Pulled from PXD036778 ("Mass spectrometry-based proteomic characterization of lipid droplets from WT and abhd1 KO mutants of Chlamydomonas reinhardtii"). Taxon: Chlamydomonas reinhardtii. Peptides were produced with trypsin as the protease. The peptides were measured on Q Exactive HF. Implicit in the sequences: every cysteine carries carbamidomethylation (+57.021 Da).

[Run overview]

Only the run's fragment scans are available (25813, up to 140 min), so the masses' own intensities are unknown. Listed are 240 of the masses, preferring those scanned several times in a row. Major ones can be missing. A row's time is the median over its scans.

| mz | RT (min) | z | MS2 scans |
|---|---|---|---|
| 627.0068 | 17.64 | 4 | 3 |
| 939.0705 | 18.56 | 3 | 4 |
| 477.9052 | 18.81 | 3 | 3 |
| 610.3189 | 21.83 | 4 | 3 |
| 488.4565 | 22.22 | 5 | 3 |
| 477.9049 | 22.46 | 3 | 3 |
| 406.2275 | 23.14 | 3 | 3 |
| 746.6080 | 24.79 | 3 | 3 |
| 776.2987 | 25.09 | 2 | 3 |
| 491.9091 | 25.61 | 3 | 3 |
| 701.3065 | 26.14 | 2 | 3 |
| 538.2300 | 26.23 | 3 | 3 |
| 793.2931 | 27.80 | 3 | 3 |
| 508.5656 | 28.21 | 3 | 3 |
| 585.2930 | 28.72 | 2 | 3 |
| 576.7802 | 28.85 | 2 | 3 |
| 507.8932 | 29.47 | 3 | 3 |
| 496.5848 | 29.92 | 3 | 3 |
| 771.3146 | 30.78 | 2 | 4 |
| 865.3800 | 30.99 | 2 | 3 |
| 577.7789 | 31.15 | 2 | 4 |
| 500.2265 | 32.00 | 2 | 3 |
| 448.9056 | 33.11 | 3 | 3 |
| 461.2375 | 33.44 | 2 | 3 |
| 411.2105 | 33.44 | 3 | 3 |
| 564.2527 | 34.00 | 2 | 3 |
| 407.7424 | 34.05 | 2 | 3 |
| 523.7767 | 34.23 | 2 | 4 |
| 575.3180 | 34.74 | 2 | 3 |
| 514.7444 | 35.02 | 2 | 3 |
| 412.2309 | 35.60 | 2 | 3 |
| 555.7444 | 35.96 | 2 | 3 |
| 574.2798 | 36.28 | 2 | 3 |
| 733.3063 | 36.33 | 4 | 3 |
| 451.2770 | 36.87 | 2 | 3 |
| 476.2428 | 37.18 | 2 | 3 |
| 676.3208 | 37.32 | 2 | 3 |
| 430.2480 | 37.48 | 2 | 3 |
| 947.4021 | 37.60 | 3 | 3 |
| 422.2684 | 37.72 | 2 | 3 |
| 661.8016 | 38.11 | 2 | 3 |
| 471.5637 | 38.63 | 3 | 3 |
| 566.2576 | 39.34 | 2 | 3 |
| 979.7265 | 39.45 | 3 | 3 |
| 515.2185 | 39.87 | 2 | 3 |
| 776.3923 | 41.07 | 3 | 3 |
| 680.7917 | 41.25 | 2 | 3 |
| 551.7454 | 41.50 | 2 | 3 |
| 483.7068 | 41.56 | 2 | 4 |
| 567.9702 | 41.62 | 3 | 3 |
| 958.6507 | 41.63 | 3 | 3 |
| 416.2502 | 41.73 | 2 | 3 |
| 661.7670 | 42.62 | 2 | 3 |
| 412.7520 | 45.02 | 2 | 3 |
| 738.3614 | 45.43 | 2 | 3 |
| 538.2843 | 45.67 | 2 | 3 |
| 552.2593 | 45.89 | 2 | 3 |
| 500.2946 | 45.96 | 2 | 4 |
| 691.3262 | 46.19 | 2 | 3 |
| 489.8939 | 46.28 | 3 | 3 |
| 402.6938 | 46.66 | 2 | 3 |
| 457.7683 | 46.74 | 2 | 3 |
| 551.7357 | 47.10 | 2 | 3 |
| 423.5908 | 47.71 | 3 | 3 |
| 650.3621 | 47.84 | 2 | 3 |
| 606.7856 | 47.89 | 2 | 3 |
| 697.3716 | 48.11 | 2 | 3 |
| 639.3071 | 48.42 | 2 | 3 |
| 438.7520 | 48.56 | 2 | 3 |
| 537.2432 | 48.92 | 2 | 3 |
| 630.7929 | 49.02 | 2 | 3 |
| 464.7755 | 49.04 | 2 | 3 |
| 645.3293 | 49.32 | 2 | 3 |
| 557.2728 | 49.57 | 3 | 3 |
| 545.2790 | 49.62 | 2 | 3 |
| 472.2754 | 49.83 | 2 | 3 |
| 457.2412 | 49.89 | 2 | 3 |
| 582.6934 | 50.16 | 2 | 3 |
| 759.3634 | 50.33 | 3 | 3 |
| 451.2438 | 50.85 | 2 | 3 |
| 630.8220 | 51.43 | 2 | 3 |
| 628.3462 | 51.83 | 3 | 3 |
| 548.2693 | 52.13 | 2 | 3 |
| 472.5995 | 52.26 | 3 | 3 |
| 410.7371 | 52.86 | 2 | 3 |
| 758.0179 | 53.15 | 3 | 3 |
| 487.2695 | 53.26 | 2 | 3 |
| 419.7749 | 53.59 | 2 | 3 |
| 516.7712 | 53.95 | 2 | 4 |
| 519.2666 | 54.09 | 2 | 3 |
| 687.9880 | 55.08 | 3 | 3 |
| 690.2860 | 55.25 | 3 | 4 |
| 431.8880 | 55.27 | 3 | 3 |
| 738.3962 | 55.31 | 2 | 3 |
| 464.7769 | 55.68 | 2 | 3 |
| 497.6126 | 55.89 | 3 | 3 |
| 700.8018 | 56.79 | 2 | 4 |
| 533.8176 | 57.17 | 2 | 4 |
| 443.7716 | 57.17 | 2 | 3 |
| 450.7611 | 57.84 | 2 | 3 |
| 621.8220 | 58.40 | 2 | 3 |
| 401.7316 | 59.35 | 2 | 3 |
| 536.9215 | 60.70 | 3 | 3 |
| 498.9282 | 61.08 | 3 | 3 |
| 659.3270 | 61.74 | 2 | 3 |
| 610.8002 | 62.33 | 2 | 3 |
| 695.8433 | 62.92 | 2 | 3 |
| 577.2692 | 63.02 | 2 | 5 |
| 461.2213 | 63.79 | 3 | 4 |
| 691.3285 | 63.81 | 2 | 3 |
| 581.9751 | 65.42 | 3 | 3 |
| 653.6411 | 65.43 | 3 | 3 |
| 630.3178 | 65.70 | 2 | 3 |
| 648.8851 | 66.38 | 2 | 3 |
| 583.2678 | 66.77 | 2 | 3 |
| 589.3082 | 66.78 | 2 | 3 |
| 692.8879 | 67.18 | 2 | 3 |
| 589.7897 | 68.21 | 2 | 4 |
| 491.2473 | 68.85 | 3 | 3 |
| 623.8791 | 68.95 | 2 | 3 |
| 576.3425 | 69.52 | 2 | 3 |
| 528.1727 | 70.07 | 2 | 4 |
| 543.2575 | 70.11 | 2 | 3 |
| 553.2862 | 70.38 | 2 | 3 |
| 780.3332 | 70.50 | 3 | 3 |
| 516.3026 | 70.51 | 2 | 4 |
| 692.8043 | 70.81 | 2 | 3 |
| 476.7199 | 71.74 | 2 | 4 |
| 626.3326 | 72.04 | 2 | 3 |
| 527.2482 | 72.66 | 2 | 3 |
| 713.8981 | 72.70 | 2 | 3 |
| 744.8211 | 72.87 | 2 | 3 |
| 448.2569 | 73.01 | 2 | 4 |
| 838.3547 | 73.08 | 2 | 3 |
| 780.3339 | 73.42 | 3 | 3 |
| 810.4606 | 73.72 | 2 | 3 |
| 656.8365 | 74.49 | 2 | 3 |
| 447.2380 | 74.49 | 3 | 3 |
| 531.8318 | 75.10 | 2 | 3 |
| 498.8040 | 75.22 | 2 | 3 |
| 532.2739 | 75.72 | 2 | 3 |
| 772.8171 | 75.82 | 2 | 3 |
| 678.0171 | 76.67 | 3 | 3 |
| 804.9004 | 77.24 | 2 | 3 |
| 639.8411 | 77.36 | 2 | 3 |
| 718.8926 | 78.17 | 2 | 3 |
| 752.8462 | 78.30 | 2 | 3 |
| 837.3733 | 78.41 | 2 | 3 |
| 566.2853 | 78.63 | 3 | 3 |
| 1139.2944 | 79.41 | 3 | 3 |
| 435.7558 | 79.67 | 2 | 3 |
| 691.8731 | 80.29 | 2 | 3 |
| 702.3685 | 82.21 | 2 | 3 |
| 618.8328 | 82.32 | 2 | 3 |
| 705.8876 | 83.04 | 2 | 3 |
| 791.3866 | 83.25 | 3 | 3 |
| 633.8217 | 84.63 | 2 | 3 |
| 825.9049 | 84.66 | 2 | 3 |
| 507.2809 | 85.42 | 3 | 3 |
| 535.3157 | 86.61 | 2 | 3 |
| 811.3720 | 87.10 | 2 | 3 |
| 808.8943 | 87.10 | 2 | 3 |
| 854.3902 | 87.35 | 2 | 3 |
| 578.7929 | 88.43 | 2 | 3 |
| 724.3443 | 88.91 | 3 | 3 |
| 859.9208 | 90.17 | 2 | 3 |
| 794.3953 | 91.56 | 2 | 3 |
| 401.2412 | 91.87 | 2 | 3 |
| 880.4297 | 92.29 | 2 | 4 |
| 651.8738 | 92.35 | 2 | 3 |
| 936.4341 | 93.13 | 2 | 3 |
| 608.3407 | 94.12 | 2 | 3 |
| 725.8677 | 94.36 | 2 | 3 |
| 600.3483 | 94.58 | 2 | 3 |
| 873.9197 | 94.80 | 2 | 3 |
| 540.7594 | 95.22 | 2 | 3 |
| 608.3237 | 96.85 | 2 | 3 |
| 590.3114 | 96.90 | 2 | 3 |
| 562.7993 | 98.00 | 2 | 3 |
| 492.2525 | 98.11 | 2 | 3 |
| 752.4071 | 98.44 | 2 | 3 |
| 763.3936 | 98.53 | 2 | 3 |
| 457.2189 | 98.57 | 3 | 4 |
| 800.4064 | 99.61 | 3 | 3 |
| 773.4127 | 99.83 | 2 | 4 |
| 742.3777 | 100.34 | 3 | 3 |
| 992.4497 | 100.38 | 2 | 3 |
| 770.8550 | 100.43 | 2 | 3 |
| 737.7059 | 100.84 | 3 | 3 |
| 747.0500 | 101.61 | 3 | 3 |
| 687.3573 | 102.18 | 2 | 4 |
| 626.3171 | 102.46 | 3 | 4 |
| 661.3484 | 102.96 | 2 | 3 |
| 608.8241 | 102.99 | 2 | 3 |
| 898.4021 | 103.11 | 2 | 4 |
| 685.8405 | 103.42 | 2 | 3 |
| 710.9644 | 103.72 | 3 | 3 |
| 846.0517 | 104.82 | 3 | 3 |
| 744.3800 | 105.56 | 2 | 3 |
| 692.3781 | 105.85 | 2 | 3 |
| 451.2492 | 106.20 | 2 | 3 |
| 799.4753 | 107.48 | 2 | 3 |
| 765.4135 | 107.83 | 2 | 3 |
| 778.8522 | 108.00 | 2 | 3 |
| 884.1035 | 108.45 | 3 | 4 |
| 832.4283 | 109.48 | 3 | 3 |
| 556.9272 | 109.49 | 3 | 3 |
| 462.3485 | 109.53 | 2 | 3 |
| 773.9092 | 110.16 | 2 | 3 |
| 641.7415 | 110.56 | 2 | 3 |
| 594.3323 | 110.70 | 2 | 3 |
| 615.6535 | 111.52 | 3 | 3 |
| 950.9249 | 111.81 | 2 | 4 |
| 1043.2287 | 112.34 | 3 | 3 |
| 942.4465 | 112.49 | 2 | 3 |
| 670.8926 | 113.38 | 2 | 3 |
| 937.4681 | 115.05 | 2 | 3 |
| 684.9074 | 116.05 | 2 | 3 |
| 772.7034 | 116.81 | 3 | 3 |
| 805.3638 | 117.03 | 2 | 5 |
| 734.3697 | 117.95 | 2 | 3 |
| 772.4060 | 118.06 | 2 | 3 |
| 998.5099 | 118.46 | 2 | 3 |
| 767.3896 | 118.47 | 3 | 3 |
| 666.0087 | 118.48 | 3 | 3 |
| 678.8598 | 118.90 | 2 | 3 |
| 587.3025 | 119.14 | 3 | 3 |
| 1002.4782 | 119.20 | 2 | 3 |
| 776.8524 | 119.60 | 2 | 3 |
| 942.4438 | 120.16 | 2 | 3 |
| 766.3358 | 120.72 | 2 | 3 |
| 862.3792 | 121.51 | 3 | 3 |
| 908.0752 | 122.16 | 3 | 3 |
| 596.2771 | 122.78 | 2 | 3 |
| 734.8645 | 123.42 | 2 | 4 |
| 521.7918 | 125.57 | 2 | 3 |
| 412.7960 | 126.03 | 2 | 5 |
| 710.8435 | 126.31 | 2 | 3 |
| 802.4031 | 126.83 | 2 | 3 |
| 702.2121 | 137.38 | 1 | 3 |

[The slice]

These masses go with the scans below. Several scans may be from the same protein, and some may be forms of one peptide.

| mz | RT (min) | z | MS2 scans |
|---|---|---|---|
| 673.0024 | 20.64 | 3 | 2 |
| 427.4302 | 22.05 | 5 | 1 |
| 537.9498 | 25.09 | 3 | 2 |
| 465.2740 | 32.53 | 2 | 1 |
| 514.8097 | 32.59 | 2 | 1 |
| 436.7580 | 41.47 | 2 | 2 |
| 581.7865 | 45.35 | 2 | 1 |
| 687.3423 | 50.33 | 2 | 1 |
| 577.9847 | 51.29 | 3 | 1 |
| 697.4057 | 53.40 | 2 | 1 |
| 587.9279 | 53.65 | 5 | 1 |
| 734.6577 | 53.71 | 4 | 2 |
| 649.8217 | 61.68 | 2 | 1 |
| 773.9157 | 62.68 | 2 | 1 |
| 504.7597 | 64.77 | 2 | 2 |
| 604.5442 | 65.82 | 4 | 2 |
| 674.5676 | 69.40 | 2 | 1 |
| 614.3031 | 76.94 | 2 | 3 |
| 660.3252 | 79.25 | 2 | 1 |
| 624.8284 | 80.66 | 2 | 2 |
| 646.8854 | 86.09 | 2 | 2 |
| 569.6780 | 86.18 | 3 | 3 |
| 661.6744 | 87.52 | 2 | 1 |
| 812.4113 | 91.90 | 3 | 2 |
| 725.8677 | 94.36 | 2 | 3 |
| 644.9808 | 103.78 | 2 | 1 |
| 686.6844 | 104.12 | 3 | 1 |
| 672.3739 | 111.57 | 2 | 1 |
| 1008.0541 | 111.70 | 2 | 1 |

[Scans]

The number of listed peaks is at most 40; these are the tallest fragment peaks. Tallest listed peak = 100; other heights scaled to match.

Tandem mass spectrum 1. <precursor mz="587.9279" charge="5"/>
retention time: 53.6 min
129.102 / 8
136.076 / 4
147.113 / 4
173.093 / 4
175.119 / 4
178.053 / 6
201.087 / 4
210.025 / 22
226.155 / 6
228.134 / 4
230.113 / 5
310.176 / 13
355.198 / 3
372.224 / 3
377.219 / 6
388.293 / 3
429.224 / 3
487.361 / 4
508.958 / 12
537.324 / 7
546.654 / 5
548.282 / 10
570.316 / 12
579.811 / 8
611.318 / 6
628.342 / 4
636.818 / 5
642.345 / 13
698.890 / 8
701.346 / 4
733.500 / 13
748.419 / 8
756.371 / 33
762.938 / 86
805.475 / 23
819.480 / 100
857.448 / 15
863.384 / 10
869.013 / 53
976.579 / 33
Leading candidate: KLPKPEAAPRPPQGGIVLSENQQQQPK
Posterior probability: 60%
Labelled peaks: {"y1-H2O": 129.102, "y1": 147.113, "int EA-CO": 173.093, "int EA": 201.087, "y2-H2O": 226.155, "int GGI": 228.134, "y3-NH3": 355.198, "y3": 372.224, "b15+++": 508.958, "b16+++": 546.654, "y5-NH3": 611.318, "y5": 628.342, "b15++": 762.938, "b16++": 819.480, "b17++": 869.013}

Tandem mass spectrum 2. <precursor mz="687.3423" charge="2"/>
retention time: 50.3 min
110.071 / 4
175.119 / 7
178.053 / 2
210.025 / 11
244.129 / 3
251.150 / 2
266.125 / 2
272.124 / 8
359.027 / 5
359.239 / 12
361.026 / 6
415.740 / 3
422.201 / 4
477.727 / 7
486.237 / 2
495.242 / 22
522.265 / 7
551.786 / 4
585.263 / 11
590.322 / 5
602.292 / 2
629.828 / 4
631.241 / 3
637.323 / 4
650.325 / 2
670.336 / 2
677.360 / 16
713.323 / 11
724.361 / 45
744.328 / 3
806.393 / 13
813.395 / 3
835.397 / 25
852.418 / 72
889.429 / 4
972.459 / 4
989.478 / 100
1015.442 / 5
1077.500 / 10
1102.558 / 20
Leading candidate: DGVLHQSYDIAR
Posterior probability: 99%
Labelled peaks: {"Imm-H": 110.071, "y1": 175.119, "a3": 244.129, "int LH": 251.150, "int HQ": 266.125, "b3": 272.124, "y3": 359.239, "y8-H2O++": 486.237, "y8++": 495.242, "b5": 522.265, "y9++": 551.786, "y11++": 629.828, "y5": 637.323, "b6": 650.325, "y6": 724.361, "y7-NH3": 835.397, "y7": 852.418, "y8-NH3": 972.459, "y8": 989.478, "b9": 1015.442, "y9": 1102.558}

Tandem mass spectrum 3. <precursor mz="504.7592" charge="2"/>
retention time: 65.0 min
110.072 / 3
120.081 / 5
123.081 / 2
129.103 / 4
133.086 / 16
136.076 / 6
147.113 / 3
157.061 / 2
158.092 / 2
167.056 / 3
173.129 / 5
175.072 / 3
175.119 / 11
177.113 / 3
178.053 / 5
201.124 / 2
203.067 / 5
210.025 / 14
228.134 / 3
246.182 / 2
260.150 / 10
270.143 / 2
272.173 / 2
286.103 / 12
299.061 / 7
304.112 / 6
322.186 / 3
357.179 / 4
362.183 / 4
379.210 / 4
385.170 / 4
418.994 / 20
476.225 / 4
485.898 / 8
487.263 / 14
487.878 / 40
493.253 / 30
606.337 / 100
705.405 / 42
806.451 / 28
Leading candidate: SDTVLNFGR
Posterior probability: 99%
Labelled peaks: {"Imm-F": 120.081, "y1-NH3": 158.092, "int TV-CO": 173.129, "a2": 175.072, "y1": 175.119, "int TV": 201.124, "b2": 203.067, "int LN": 228.134, "b3-H2O": 286.103, "b3": 304.112, "y3-NH3": 362.183, "y3": 379.210, "b4-H2O": 385.170, "y4-NH3": 476.225, "y4": 493.253, "y5": 606.337, "y6": 705.405, "y7": 806.451}

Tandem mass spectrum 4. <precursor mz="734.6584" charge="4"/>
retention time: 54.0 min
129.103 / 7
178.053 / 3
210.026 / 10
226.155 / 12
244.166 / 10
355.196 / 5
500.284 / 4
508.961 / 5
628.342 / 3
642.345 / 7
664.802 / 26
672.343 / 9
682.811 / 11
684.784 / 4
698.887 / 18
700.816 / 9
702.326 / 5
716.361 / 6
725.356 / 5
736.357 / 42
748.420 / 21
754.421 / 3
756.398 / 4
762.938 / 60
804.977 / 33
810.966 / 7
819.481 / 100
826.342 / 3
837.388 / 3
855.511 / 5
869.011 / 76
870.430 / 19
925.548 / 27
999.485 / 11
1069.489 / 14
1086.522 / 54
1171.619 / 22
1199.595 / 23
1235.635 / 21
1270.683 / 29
Leading candidate: KLPKPEAAPRPPQGGIVLSENQQQQPK
Posterior probability: 90%
Labelled peaks: {"y1-H2O": 129.103, "y2-H2O": 226.155, "y2": 244.166, "y3-NH3": 355.196, "y4": 500.284, "b15+++": 508.961, "y5": 628.342, "b15-NH3++": 754.421, "y6": 756.398, "b15++": 762.938, "b16-NH3++": 810.966, "b16++": 819.481, "b17++": 869.011, "y7": 870.430, "b18++": 925.548, "y8": 999.485, "y9-NH3": 1069.489, "y9": 1086.522, "y10": 1199.595}

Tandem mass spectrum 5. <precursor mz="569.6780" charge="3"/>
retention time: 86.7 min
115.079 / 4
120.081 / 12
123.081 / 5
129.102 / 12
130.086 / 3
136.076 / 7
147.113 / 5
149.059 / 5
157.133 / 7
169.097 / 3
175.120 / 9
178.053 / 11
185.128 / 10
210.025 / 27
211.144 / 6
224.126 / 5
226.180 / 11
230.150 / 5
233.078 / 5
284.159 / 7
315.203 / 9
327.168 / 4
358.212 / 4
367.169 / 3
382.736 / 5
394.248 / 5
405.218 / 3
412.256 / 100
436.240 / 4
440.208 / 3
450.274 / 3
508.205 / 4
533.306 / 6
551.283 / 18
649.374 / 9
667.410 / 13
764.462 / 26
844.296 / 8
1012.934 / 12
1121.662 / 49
Leading candidate: IAATTKPLFPAALPPAK
Posterior probability: 90%
Labelled peaks: {"Imm-F": 120.081, "y1-H2O": 129.102, "y1-NH3": 130.086, "y1": 147.113, "a2": 157.133, "int PA": 169.097, "b2": 185.128, "int PL": 211.144, "int TK": 230.150, "y3": 315.203, "int PLF": 358.212, "y8++": 382.736, "y4": 412.256, "int PAALP": 450.274, "y7": 667.410, "y8": 764.462, "y11": 1121.662}

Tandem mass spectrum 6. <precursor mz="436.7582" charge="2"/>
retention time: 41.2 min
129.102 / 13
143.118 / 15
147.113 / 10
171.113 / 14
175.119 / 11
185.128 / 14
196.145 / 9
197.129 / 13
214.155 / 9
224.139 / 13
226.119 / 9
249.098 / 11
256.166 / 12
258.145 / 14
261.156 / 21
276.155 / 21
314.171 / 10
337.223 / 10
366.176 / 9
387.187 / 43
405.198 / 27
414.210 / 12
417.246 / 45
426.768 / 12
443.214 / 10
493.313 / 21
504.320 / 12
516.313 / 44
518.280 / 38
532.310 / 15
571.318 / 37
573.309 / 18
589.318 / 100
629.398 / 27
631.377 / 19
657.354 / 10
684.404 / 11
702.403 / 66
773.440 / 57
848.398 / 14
Leading candidate: VAIAIEEK
Posterior probability: 99%
Labelled peaks: {"y1-H2O": 129.102, "a2": 143.118, "y1": 147.113, "b2": 171.113, "int AI": 185.128, "int AIA": 256.166, "y2-H2O": 258.145, "y2": 276.155, "int AIE": 314.171, "b4-H2O": 337.223, "y3-H2O": 387.187, "y3": 405.198, "int AIEE": 443.214, "y4": 518.280, "y5": 589.318, "y6": 702.403, "y7": 773.440}

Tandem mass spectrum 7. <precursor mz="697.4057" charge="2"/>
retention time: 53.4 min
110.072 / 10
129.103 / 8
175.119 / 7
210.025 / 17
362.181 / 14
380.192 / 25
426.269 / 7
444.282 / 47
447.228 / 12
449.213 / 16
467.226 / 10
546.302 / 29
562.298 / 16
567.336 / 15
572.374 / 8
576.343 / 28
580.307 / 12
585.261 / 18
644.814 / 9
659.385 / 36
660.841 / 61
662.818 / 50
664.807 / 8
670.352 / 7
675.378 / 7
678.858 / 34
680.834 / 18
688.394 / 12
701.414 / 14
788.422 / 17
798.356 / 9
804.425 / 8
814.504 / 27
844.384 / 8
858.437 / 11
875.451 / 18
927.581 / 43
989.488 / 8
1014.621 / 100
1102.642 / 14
Leading candidate: ELHSLLEKPSLK
Posterior probability: 99%
Labelled peaks: {"Imm-H": 110.072, "y1-H2O": 129.103, "b3-H2O": 362.181, "b3": 380.192, "y4-H2O": 426.269, "y4": 444.282, "b4-H2O": 449.213, "b4": 467.226, "b5-H2O": 562.298, "y10-H2O++": 567.336, "y5": 572.374, "y10++": 576.343, "b5": 580.307, "b6-H2O": 675.378, "prec-H2O++": 688.394, "y6": 701.414, "b7-H2O": 804.425, "y7": 814.504, "y8": 927.581, "y9": 1014.621}

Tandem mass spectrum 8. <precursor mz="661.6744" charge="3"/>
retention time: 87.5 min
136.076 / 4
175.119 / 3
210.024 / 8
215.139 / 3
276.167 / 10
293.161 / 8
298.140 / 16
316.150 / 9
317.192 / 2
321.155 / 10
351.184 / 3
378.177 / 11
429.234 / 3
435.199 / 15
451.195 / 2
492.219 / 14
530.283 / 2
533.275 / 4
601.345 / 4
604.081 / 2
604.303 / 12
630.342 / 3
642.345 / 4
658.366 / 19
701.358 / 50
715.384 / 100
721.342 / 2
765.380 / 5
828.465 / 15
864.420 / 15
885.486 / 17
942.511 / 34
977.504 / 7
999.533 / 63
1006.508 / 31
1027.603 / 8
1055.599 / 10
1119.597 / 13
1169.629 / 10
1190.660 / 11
Leading candidate: LGGRYM(ox)ALGALYPAAADTR
Posterior probability: 90%
Labelled peaks: {"Imm-Y": 136.076, "y1": 175.119, "y2": 276.167, "y7++": 351.184, "y6": 604.303, "y7": 701.358, "y8": 864.420, "b10-CH4SO": 942.511, "y9": 977.504, "b10": 1006.508, "b11-CH4SO": 1055.599, "b11": 1119.597}

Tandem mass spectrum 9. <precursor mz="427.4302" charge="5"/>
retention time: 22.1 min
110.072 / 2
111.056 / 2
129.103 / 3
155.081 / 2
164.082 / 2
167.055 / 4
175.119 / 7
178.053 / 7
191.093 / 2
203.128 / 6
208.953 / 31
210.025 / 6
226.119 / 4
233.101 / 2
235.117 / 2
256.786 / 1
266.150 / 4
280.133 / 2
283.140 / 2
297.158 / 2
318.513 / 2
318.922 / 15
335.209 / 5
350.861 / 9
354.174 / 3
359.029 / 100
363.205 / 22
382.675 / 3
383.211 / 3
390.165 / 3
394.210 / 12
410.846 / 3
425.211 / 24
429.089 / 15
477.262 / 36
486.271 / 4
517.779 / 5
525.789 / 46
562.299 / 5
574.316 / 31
Leading candidate: QAPPPAPQGAAPPPHHGPPRR
Posterior probability: 90%
Labelled peaks: {"Imm-H": 110.072, "y1": 175.119, "int APP": 266.150, "b3-NH3": 280.133, "int PQG": 283.140, "b3": 297.158, "y8+++": 318.513, "y9+++": 350.861, "int APPP": 363.205, "y10+++": 383.211, "b4": 394.210, "int PQGAA": 425.211, "y8++": 477.262, "y9++": 525.789, "b6": 562.299, "y10++": 574.316}

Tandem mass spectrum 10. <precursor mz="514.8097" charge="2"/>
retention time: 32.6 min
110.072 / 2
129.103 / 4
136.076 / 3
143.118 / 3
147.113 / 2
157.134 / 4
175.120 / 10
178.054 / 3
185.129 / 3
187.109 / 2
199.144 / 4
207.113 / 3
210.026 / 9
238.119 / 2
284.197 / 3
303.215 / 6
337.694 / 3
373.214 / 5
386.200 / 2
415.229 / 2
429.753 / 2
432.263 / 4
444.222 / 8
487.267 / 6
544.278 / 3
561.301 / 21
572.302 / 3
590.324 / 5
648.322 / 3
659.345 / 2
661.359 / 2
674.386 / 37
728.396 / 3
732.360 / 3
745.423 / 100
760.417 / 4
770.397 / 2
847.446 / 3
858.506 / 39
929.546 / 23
Compared with scan 6, the neutral mass is about 156.10 Da heavier. Shifted by that mass: scan 6's y1 to 303.215 (y2 here), y3 to 561.301 (y4 here), y4 to 674.386 (y5 here), y5 to 745.423 (y6 here), y6 to 858.506 (y7 here).
Leading candidate: VAIAIEEKR
Posterior probability: 99%
Labelled peaks: {"a2": 143.118, "int AI-CO": 157.134, "y1": 175.120, "int AI": 185.129, "b3": 284.197, "y2": 303.215, "y5++": 337.694, "y6++": 373.214, "y3-NH3": 415.229, "y7++": 429.753, "y4-NH3": 544.278, "y4": 561.301, "y5": 674.386, "y6-NH3": 728.396, "y6": 745.423, "y7": 858.506, "y8": 929.546}

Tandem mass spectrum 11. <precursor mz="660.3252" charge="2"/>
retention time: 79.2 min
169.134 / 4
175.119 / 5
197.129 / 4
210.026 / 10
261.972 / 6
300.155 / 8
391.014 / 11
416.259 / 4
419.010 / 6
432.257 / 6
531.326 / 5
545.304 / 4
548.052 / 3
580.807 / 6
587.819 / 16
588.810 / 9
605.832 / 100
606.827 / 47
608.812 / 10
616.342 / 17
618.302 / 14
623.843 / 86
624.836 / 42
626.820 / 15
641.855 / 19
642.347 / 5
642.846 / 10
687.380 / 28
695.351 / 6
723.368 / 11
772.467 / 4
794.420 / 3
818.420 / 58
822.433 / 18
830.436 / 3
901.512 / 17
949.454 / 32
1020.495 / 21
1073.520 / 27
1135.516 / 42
Leading candidate: LADAMMAAELQR
Posterior probability: 99%
Labelled peaks: {"y1": 175.119, "b3": 300.155, "y3": 416.259, "y4": 545.304, "y5": 616.342, "y6": 687.380, "y7": 818.420, "y8": 949.454, "y9": 1020.495, "y10": 1135.516}

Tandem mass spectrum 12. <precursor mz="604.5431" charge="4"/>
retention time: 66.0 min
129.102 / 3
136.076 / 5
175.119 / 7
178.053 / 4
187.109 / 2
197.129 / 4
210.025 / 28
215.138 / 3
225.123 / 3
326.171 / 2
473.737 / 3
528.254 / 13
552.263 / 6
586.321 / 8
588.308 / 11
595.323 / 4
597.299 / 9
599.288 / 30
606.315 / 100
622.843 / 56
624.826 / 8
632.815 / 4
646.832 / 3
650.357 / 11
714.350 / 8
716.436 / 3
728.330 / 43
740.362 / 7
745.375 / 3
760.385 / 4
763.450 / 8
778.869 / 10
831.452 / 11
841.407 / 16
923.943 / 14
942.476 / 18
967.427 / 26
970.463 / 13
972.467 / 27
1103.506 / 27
Leading candidate: QLTEPSGNRLDAYEIEASHER
Posterior probability: 90%
Labelled peaks: {"Imm-Y": 136.076, "y1": 175.119, "int LT-H2O": 197.129, "int LT": 215.138, "b2-NH3": 225.123, "b3-NH3": 326.171, "y4": 528.254, "b5-NH3": 552.263, "b11-H2O++": 597.299, "y5": 599.288, "b11++": 606.315, "b12-H2O++": 632.815, "b13-H2O++": 714.350, "y6": 728.330, "b14-H2O++": 778.869, "y7": 841.407, "y16++": 923.943, "y8": 970.463, "y17++": 972.467}

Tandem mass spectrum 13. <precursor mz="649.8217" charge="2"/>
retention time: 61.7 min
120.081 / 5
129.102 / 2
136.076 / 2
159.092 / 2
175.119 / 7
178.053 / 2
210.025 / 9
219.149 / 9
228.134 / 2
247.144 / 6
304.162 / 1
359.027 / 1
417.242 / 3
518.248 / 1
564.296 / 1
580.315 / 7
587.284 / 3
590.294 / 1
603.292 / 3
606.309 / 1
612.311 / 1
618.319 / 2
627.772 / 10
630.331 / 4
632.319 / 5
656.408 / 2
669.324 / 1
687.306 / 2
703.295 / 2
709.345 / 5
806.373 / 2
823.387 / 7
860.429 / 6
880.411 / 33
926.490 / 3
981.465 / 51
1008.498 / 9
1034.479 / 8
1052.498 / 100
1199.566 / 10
Leading candidate: VFATGNEYLER
Posterior probability: 99%
Labelled peaks: {"Imm-F": 120.081, "Imm-Y": 136.076, "y1": 175.119, "a2": 219.149, "b2": 247.144, "y2": 304.162, "y3": 417.242, "y9-NH3++": 518.248, "y4": 580.315, "b6": 590.294, "y5": 709.345, "y6-NH3": 806.373, "y6": 823.387, "y7": 880.411, "y8": 981.465, "y9-H2O": 1034.479, "y9": 1052.498, "y10": 1199.566}

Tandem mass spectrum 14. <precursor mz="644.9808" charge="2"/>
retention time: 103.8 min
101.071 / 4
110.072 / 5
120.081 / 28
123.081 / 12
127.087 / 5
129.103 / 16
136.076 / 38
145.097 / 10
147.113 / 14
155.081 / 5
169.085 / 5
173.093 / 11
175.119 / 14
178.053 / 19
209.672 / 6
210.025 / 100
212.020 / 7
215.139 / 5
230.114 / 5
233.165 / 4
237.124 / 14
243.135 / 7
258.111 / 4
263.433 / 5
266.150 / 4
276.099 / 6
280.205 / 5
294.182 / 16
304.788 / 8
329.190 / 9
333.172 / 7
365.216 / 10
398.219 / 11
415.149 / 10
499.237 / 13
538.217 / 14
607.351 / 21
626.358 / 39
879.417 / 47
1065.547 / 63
Leading candidate: unidentified

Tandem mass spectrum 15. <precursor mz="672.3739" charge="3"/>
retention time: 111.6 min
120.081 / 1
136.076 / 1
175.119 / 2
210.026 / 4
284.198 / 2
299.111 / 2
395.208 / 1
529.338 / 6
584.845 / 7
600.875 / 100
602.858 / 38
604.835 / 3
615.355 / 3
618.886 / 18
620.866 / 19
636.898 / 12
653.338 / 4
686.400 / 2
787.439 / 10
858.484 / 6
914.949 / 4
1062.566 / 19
Leading candidate: VAIVTGGNAGIGFATAQQLAR
Posterior probability: 90%
Labelled peaks: {"Imm-F": 120.081, "y1": 175.119, "b3": 284.198, "y5": 615.355, "y6": 686.400, "y7": 787.439, "y8": 858.484, "y10": 1062.566}

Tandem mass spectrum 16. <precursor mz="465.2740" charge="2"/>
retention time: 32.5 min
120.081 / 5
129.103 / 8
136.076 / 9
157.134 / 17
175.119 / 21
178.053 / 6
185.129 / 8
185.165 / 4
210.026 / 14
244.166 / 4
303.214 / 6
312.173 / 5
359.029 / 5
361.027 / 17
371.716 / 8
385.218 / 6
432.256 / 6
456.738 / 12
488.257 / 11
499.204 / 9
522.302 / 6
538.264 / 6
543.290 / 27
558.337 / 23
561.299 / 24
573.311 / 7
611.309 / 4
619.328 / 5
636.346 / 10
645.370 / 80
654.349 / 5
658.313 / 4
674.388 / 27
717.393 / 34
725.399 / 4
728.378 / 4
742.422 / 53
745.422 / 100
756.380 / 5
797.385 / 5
Against scan 10, this peptide measures about 99.07 Da lighter. Shared peaks include that scan's y1, y2, y4, y5 and y6. Shifted by that mass: that scan's b3 to 185.129 (b2 here).
Leading candidate: AIAIEEKR
Posterior probability: 99%
Labelled peaks: {"a2": 157.134, "y1": 175.119, "b2": 185.129, "y2": 303.214, "y3": 432.256, "y4-H2O": 543.290, "y4": 561.299, "y5": 674.388, "y6": 745.422}

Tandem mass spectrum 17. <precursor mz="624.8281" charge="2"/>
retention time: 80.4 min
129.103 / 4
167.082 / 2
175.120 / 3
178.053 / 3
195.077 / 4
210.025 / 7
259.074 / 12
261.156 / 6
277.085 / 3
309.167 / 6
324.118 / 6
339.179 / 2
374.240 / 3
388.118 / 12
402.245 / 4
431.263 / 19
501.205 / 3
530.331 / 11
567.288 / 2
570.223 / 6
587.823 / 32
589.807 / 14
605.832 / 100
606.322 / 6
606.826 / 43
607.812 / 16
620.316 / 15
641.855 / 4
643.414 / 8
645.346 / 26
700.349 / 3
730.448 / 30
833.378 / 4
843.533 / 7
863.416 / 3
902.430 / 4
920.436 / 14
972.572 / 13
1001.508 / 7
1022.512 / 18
Leading candidate: EM(ox)ELSLVGLNK
Posterior probability: 99%
Labelled peaks: {"y1-H2O": 129.103, "b2-H2O": 259.074, "y2": 261.156, "b2": 277.085, "y3": 374.240, "b3-H2O": 388.118, "y4": 431.263, "b4-H2O": 501.205, "y5": 530.331, "y6": 643.414, "y7": 730.448, "y8": 843.533, "y9": 972.572}

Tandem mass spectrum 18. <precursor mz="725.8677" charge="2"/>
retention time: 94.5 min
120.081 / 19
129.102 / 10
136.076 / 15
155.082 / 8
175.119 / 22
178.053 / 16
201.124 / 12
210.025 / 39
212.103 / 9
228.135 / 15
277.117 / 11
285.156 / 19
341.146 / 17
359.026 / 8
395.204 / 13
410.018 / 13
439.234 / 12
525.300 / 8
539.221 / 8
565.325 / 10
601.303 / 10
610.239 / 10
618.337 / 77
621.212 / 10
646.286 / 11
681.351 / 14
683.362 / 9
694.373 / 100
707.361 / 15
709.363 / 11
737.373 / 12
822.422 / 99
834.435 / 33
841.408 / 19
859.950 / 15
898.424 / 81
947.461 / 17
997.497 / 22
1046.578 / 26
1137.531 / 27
Leading candidate: GPGELVGEM(ox)ALFSK
Posterior probability: 99%
Labelled peaks: {"Imm-F": 120.081, "y1-H2O": 129.102, "b2": 155.082, "b3": 212.103, "b4": 341.146, "y5": 565.325, "y6-H2O": 694.373, "y8-CH4SO": 834.435, "y7": 841.408, "y8": 898.424, "y9": 997.497, "y10-CH4SO": 1046.578}

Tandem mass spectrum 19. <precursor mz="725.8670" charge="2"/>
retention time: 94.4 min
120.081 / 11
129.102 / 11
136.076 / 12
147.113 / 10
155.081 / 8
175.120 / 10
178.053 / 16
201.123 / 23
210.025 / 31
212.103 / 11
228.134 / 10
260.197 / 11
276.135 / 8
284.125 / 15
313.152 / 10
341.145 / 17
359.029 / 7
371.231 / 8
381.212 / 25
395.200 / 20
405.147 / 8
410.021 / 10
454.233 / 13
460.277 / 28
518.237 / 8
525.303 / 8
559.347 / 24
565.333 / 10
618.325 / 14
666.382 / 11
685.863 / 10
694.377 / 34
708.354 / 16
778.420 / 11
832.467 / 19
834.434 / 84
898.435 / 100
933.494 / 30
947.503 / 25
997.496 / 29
Same precursor as scan 18 and at about the same time. The peaks in common include that scan's b2, b3, b4, y5, y8 and y9.
Leading candidate: GPGELVGEM(ox)ALFSK
Posterior probability: 99%
Labelled peaks: {"Imm-F": 120.081, "y1-H2O": 129.102, "y1": 147.113, "b2": 155.081, "b3": 212.103, "int PGE": 284.125, "a4": 313.152, "b4": 341.145, "y3": 381.212, "int GEM(ox)A": 405.147, "b5": 454.233, "y5": 565.333, "y8-CH4SO": 834.434, "y8": 898.435, "y9": 997.496}

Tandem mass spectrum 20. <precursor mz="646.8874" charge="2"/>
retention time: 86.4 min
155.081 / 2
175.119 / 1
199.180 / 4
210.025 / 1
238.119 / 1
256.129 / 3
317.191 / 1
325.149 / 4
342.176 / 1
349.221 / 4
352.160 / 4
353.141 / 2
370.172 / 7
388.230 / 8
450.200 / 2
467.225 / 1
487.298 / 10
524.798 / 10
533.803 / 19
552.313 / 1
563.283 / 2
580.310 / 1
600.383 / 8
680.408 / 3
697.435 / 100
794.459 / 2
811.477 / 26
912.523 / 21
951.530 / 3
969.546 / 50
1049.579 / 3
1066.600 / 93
Leading candidate: LLPGTNPLVAAAR
Posterior probability: 99%
Labelled peaks: {"int PG": 155.081, "y1": 175.119, "a2": 199.180, "int PGT-H2O": 238.119, "int PGT": 256.129, "y3": 317.191, "y7++": 349.221, "int PGTN": 370.172, "y4": 388.230, "int PGTNP": 467.225, "y5": 487.298, "y11-H2O++": 524.798, "y11++": 533.803, "int PGTNPL": 580.310, "y6": 600.383, "y7-NH3": 680.408, "y7": 697.435, "y8": 811.477, "y9": 912.523, "y10-H2O": 951.530, "y10": 969.546, "y11-NH3": 1049.579, "y11": 1066.600}

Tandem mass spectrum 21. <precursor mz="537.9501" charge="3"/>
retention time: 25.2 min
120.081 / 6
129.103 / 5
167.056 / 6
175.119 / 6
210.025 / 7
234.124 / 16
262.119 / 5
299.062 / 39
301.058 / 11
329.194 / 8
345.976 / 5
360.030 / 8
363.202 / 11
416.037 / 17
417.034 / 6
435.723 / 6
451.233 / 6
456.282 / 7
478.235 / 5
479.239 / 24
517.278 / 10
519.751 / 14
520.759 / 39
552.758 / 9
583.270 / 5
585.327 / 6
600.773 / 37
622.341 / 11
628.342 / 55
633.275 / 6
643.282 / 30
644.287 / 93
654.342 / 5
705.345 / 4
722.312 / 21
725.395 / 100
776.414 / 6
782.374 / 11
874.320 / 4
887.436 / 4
Leading candidate: KVDLESSQPPQQGAK
Posterior probability: 90%
Labelled peaks: {"y1-H2O": 129.103, "y7++": 363.202, "int QPPQ": 451.233, "b4": 456.282, "b5": 585.327, "y6": 628.342, "b6-H2O": 654.342, "y7": 725.395}

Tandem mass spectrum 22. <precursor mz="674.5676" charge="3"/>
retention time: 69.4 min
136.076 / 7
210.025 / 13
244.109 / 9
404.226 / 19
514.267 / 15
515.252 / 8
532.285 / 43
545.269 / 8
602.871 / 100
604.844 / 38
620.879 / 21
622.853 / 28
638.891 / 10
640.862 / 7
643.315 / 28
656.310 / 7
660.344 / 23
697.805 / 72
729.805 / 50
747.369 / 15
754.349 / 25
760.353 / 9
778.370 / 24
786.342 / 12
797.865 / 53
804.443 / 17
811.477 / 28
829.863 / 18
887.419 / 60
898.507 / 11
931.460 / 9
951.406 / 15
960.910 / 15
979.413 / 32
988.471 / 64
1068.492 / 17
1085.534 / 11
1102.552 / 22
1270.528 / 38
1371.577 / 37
Leading candidate: none found

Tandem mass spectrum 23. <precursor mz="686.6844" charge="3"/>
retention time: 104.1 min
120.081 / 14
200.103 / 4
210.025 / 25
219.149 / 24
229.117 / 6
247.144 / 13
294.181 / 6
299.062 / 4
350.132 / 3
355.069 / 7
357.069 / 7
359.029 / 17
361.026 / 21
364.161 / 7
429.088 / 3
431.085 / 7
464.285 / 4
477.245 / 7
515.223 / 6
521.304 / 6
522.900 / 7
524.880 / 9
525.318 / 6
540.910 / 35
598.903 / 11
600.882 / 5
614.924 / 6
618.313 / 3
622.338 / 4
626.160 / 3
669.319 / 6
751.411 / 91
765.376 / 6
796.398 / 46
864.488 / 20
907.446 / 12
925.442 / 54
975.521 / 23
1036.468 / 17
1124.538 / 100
Leading candidate: IDSFLTESSDVLPEHIQK
Posterior probability: 60%
Labelled peaks: {"Imm-F": 120.081, "b2": 229.117, "int DSF": 350.132, "int PEH": 364.161, "int LPEH": 477.245, "y4": 525.318, "y11-NH3++": 618.313, "y6": 751.411, "y7": 864.488}

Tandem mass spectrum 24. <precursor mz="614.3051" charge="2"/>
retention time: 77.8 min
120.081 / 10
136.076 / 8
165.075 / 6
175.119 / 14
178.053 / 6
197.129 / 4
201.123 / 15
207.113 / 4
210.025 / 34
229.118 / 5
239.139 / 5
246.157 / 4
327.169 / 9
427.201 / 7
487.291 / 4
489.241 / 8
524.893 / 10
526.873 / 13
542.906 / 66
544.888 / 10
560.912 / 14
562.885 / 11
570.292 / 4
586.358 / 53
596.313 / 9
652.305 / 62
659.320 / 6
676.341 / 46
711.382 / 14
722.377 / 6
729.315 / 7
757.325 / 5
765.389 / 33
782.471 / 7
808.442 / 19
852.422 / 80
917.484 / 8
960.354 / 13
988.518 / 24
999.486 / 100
Leading candidate: EVFSLYNEAR
Posterior probability: 99%
Labelled peaks: {"Imm-F": 120.081, "Imm-Y": 136.076, "y1": 175.119, "a2": 201.123, "b2": 229.118, "y2": 246.157, "y4": 489.241, "y5": 652.305, "y6": 765.389, "y7": 852.422, "y8": 999.486}

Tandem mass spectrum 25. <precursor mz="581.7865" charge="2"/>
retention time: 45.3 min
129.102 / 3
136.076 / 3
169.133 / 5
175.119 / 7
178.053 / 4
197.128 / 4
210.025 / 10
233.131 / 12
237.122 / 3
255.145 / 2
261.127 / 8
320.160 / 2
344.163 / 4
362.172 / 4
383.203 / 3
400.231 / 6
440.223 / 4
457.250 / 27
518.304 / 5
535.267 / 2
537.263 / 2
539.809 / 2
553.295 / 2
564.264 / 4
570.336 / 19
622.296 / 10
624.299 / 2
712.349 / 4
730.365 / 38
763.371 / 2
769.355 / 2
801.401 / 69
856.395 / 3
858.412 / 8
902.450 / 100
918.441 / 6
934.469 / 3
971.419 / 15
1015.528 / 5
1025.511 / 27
Leading candidate: M(ox)LTACLGPAGR
Posterior probability: 99%
Labelled peaks: {"y1": 175.119, "b2-CH4SO": 197.128, "a2": 233.131, "b2": 261.127, "b3-H2O": 344.163, "b3": 362.172, "y4-NH3": 383.203, "y4": 400.231, "y5-NH3": 440.223, "y5": 457.250, "y6": 570.336, "y7": 730.365, "y8": 801.401, "y9": 902.450, "y10": 1015.528}

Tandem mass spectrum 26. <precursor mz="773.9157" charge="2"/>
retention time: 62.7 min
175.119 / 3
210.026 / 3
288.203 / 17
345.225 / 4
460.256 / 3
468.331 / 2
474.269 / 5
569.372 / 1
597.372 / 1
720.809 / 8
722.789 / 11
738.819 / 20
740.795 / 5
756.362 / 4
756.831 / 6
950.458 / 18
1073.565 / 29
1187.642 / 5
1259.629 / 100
Leading candidate: LVVREPYTDADLR
Posterior probability: 90%
Labelled peaks: {"y1": 175.119, "y2": 288.203, "b4": 468.331, "y4": 474.269, "b5": 597.372, "y8": 950.458, "b9": 1073.565, "b11": 1259.629}

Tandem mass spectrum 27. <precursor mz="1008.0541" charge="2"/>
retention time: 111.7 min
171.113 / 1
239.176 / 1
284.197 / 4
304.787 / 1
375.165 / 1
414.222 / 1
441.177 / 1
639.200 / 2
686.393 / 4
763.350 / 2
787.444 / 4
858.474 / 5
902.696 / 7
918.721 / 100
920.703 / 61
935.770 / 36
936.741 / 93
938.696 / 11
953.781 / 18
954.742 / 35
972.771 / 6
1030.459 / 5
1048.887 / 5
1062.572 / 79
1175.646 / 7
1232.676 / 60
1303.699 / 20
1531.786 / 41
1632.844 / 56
Same neutral mass as scan 15, in a different charge state and at about the same time. Shared peaks include that scan's b3, y6, y7, y8 and y10.
Leading candidate: VAIVTGGNAGIGFATAQQLAR
Posterior probability: 99%
Labelled peaks: {"b2": 171.113, "b3": 284.197, "y6": 686.393, "y7": 787.444, "y8": 858.474, "y10": 1062.572, "y11": 1175.646, "y12": 1232.676, "y13": 1303.699, "y16": 1531.786, "y17": 1632.844}

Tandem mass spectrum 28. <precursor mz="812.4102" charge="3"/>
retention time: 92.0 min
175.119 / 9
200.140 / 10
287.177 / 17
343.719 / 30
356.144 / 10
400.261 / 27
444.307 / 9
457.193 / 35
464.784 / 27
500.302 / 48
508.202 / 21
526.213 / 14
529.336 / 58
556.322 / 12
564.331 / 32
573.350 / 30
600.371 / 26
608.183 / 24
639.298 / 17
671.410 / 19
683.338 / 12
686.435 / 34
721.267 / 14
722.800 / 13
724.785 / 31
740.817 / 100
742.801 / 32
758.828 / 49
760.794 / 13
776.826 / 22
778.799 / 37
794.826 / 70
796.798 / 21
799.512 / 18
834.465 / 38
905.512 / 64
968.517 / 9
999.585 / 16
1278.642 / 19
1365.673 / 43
Leading candidate: VVSSSEQLQCCQTEIIELRR
Posterior probability: 70%
Labelled peaks: {"y1": 175.119, "y4++": 287.177, "y5++": 343.719, "y6++": 400.261, "y3": 444.307, "y7++": 464.784, "y4-NH3": 556.322, "y4": 573.350, "y5": 686.435, "y6": 799.512}

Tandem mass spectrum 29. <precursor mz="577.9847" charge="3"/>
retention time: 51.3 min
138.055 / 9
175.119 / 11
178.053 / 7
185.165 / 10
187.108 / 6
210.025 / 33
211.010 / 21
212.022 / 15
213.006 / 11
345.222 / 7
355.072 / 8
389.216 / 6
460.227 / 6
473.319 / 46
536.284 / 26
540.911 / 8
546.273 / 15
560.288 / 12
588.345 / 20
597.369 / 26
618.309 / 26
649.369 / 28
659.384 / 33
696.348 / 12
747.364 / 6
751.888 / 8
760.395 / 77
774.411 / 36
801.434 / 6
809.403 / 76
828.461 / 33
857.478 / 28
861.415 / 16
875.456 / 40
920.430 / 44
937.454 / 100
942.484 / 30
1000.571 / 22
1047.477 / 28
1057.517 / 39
Relative to scan 26, this peptide measures about 185.12 Da heavier. The peaks in common include that scan's b5. Shifted by that mass: that scan's y2 to 473.319 (y4 here), y4 to 659.384 (y6 here).
Leading candidate: LVVREPYTDADLRGK
Posterior probability: 99%
Labelled peaks: {"a2": 185.165, "y2-NH3": 187.108, "y4": 473.319, "y5": 588.345, "b5": 597.369, "y6": 659.384, "y13-NH3++": 751.888, "y13++": 760.395, "y7": 774.411, "b7": 857.478, "y8": 875.456}
Probable second peptide in the scan: AM(ox)QCLFVDR, 2+, precursor 578.27. Ions: y1 175.119, y3 389.216, y4 536.284, y5 649.369, y7 937.454

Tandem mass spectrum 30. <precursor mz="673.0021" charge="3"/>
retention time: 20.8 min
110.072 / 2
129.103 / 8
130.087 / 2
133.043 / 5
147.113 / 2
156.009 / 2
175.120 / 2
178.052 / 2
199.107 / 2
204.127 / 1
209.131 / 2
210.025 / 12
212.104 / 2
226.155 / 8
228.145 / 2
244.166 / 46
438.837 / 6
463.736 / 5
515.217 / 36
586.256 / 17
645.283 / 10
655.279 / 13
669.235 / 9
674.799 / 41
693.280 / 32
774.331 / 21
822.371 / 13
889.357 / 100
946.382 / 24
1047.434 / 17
Leading candidate: ARGDDASTN(deam)GTKQQGATLPK
Posterior probability: 90%
Labelled peaks: {"y1-H2O": 129.103, "y1-NH3": 130.087, "y1": 147.113, "y2-H2O": 226.155, "b2": 228.145, "y2": 244.166, "b5": 515.217, "b6": 586.256, "b7-H2O": 655.279, "b8": 774.331, "b17-NH3++": 822.371, "b9": 889.357, "b10": 946.382, "b11": 1047.434}

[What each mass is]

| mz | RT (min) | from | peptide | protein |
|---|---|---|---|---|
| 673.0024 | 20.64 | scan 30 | ARGDDASTN(deam)GTKQQGATLPK | Uncharacterized protein (A0A2K3DHN3) |
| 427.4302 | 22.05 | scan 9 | QAPPPAPQGAAPPPHHGPPRR | Uncharacterized protein (A0A2K3D9N8) |
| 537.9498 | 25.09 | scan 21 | KVDLESSQPPQQGAK | Uncharacterized protein (A0A2K3D9N8) |
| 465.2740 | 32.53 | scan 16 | AIAIEEKR | NADH dehydrogenase [ubiquinone] 1 beta subcomplex subunit 7 (Q6UKY7) |
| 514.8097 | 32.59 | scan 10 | VAIAIEEKR | NADH dehydrogenase [ubiquinone] 1 beta subcomplex subunit 7 (Q6UKY7) |
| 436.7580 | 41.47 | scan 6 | VAIAIEEK | NADH dehydrogenase [ubiquinone] 1 beta subcomplex subunit 7 (Q6UKY7) |
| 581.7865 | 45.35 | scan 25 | M(ox)LTACLGPAGR | Uncharacterized protein (A0A2K3DHN3) |
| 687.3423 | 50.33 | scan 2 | DGVLHQSYDIAR | Uncharacterized protein (A8JAB9) |
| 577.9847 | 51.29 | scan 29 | LVVREPYTDADLRGK | Uncharacterized protein (A0A2K3DHN3) |
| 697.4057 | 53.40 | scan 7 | ELHSLLEKPSLK | Uncharacterized protein (A8IR89) |
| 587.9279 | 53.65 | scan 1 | KLPKPEAAPRPPQGGIVLSENQQQQPK (uncertain) | Uncharacterized protein (A8J6A0), if the peptide is right |
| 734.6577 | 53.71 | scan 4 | KLPKPEAAPRPPQGGIVLSENQQQQPK | Uncharacterized protein (A8J6A0) |
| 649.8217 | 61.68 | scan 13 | VFATGNEYLER | Uncharacterized protein (A0A2K3D9N8) |
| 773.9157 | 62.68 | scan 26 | LVVREPYTDADLR | Uncharacterized protein (A0A2K3DHN3) |
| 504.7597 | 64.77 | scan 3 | SDTVLNFGR | Uncharacterized protein (A8JAB9) |
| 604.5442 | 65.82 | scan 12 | QLTEPSGNRLDAYEIEASHER | F-ATPase gamma subunit (A0A2K3CWG2) |
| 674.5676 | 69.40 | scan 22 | unlabelled | - |
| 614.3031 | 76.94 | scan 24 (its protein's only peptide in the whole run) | EVFSLYNEAR | SGT1 (rests on one peptide) |
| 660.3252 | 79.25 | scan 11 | LADAMMAAELQR | Uncharacterized protein (A0A2K3DHN3) |
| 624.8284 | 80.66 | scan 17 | EM(ox)ELSLVGLNK | Uncharacterized protein (A8IR89) |
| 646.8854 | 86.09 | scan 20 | LLPGTNPLVAAAR | Uncharacterized protein (A0A2K3DHN3) |
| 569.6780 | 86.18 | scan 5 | IAATTKPLFPAALPPAK | Uncharacterized protein (A0A2K3DHN3) |
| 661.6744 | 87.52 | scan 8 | LGGRYM(ox)ALGALYPAAADTR | Uncharacterized protein (A0A2K3DHN3) |
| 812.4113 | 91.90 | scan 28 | VVSSSEQLQCCQTEIIELRR (uncertain) | - |
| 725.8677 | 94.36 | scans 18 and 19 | GPGELVGEM(ox)ALFSK | Uncharacterized protein (A0A2K3D9N8) |
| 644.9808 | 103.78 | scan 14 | unlabelled | - |
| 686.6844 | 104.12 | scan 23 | IDSFLTESSDVLPEHIQK (uncertain) | ABC transporter domain-containing protein (A0A2K3DIH7), if the peptide is right |
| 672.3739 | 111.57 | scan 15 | VAIVTGGNAGIGFATAQQLAR | Uncharacterized protein (A0A2K3DHN3) |
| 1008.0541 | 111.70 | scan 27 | VAIVTGGNAGIGFATAQQLAR | Uncharacterized protein (A0A2K3DHN3) |

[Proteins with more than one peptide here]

- Scans 2 and 3: 2 peptides of Uncharacterized protein (CHLRE_16g680454v5, A8JAB9). These scans cover residues 65-76 and 106-114 of its 267 residues.
- Scans 5, 8, 11, 15, 20, 25, 26, 27, 29 and 30: 9 peptides of Uncharacterized protein (CHLRE_08g375350v5, A0A2K3DHN3). These scans cover residues 2-34, 65-100, 122-138, 296-307 and 408-437 of its 462 residues.
- Scans 6, 10 and 16: 3 peptides of NADH dehydrogenase [ubiquinone] 1 beta subcomplex subunit 7 (CHLRE_06g278188v5, Q6UKY7). These scans cover residues 71-79 of its 86 residues.
- Scans 7 and 17: 2 peptides of Uncharacterized protein (CHLRE_17g708250v5, A8IR89). These scans cover residues 26-36 and 116-127 of its 189 residues.
- Scans 9, 13, 18, 19 and 21: 4 peptides of Uncharacterized protein (CHLRE_10g428650v5, A0A2K3D9N8). These scans cover residues 88-108, 231-245, 359-369 and 640-653 of its 728 residues.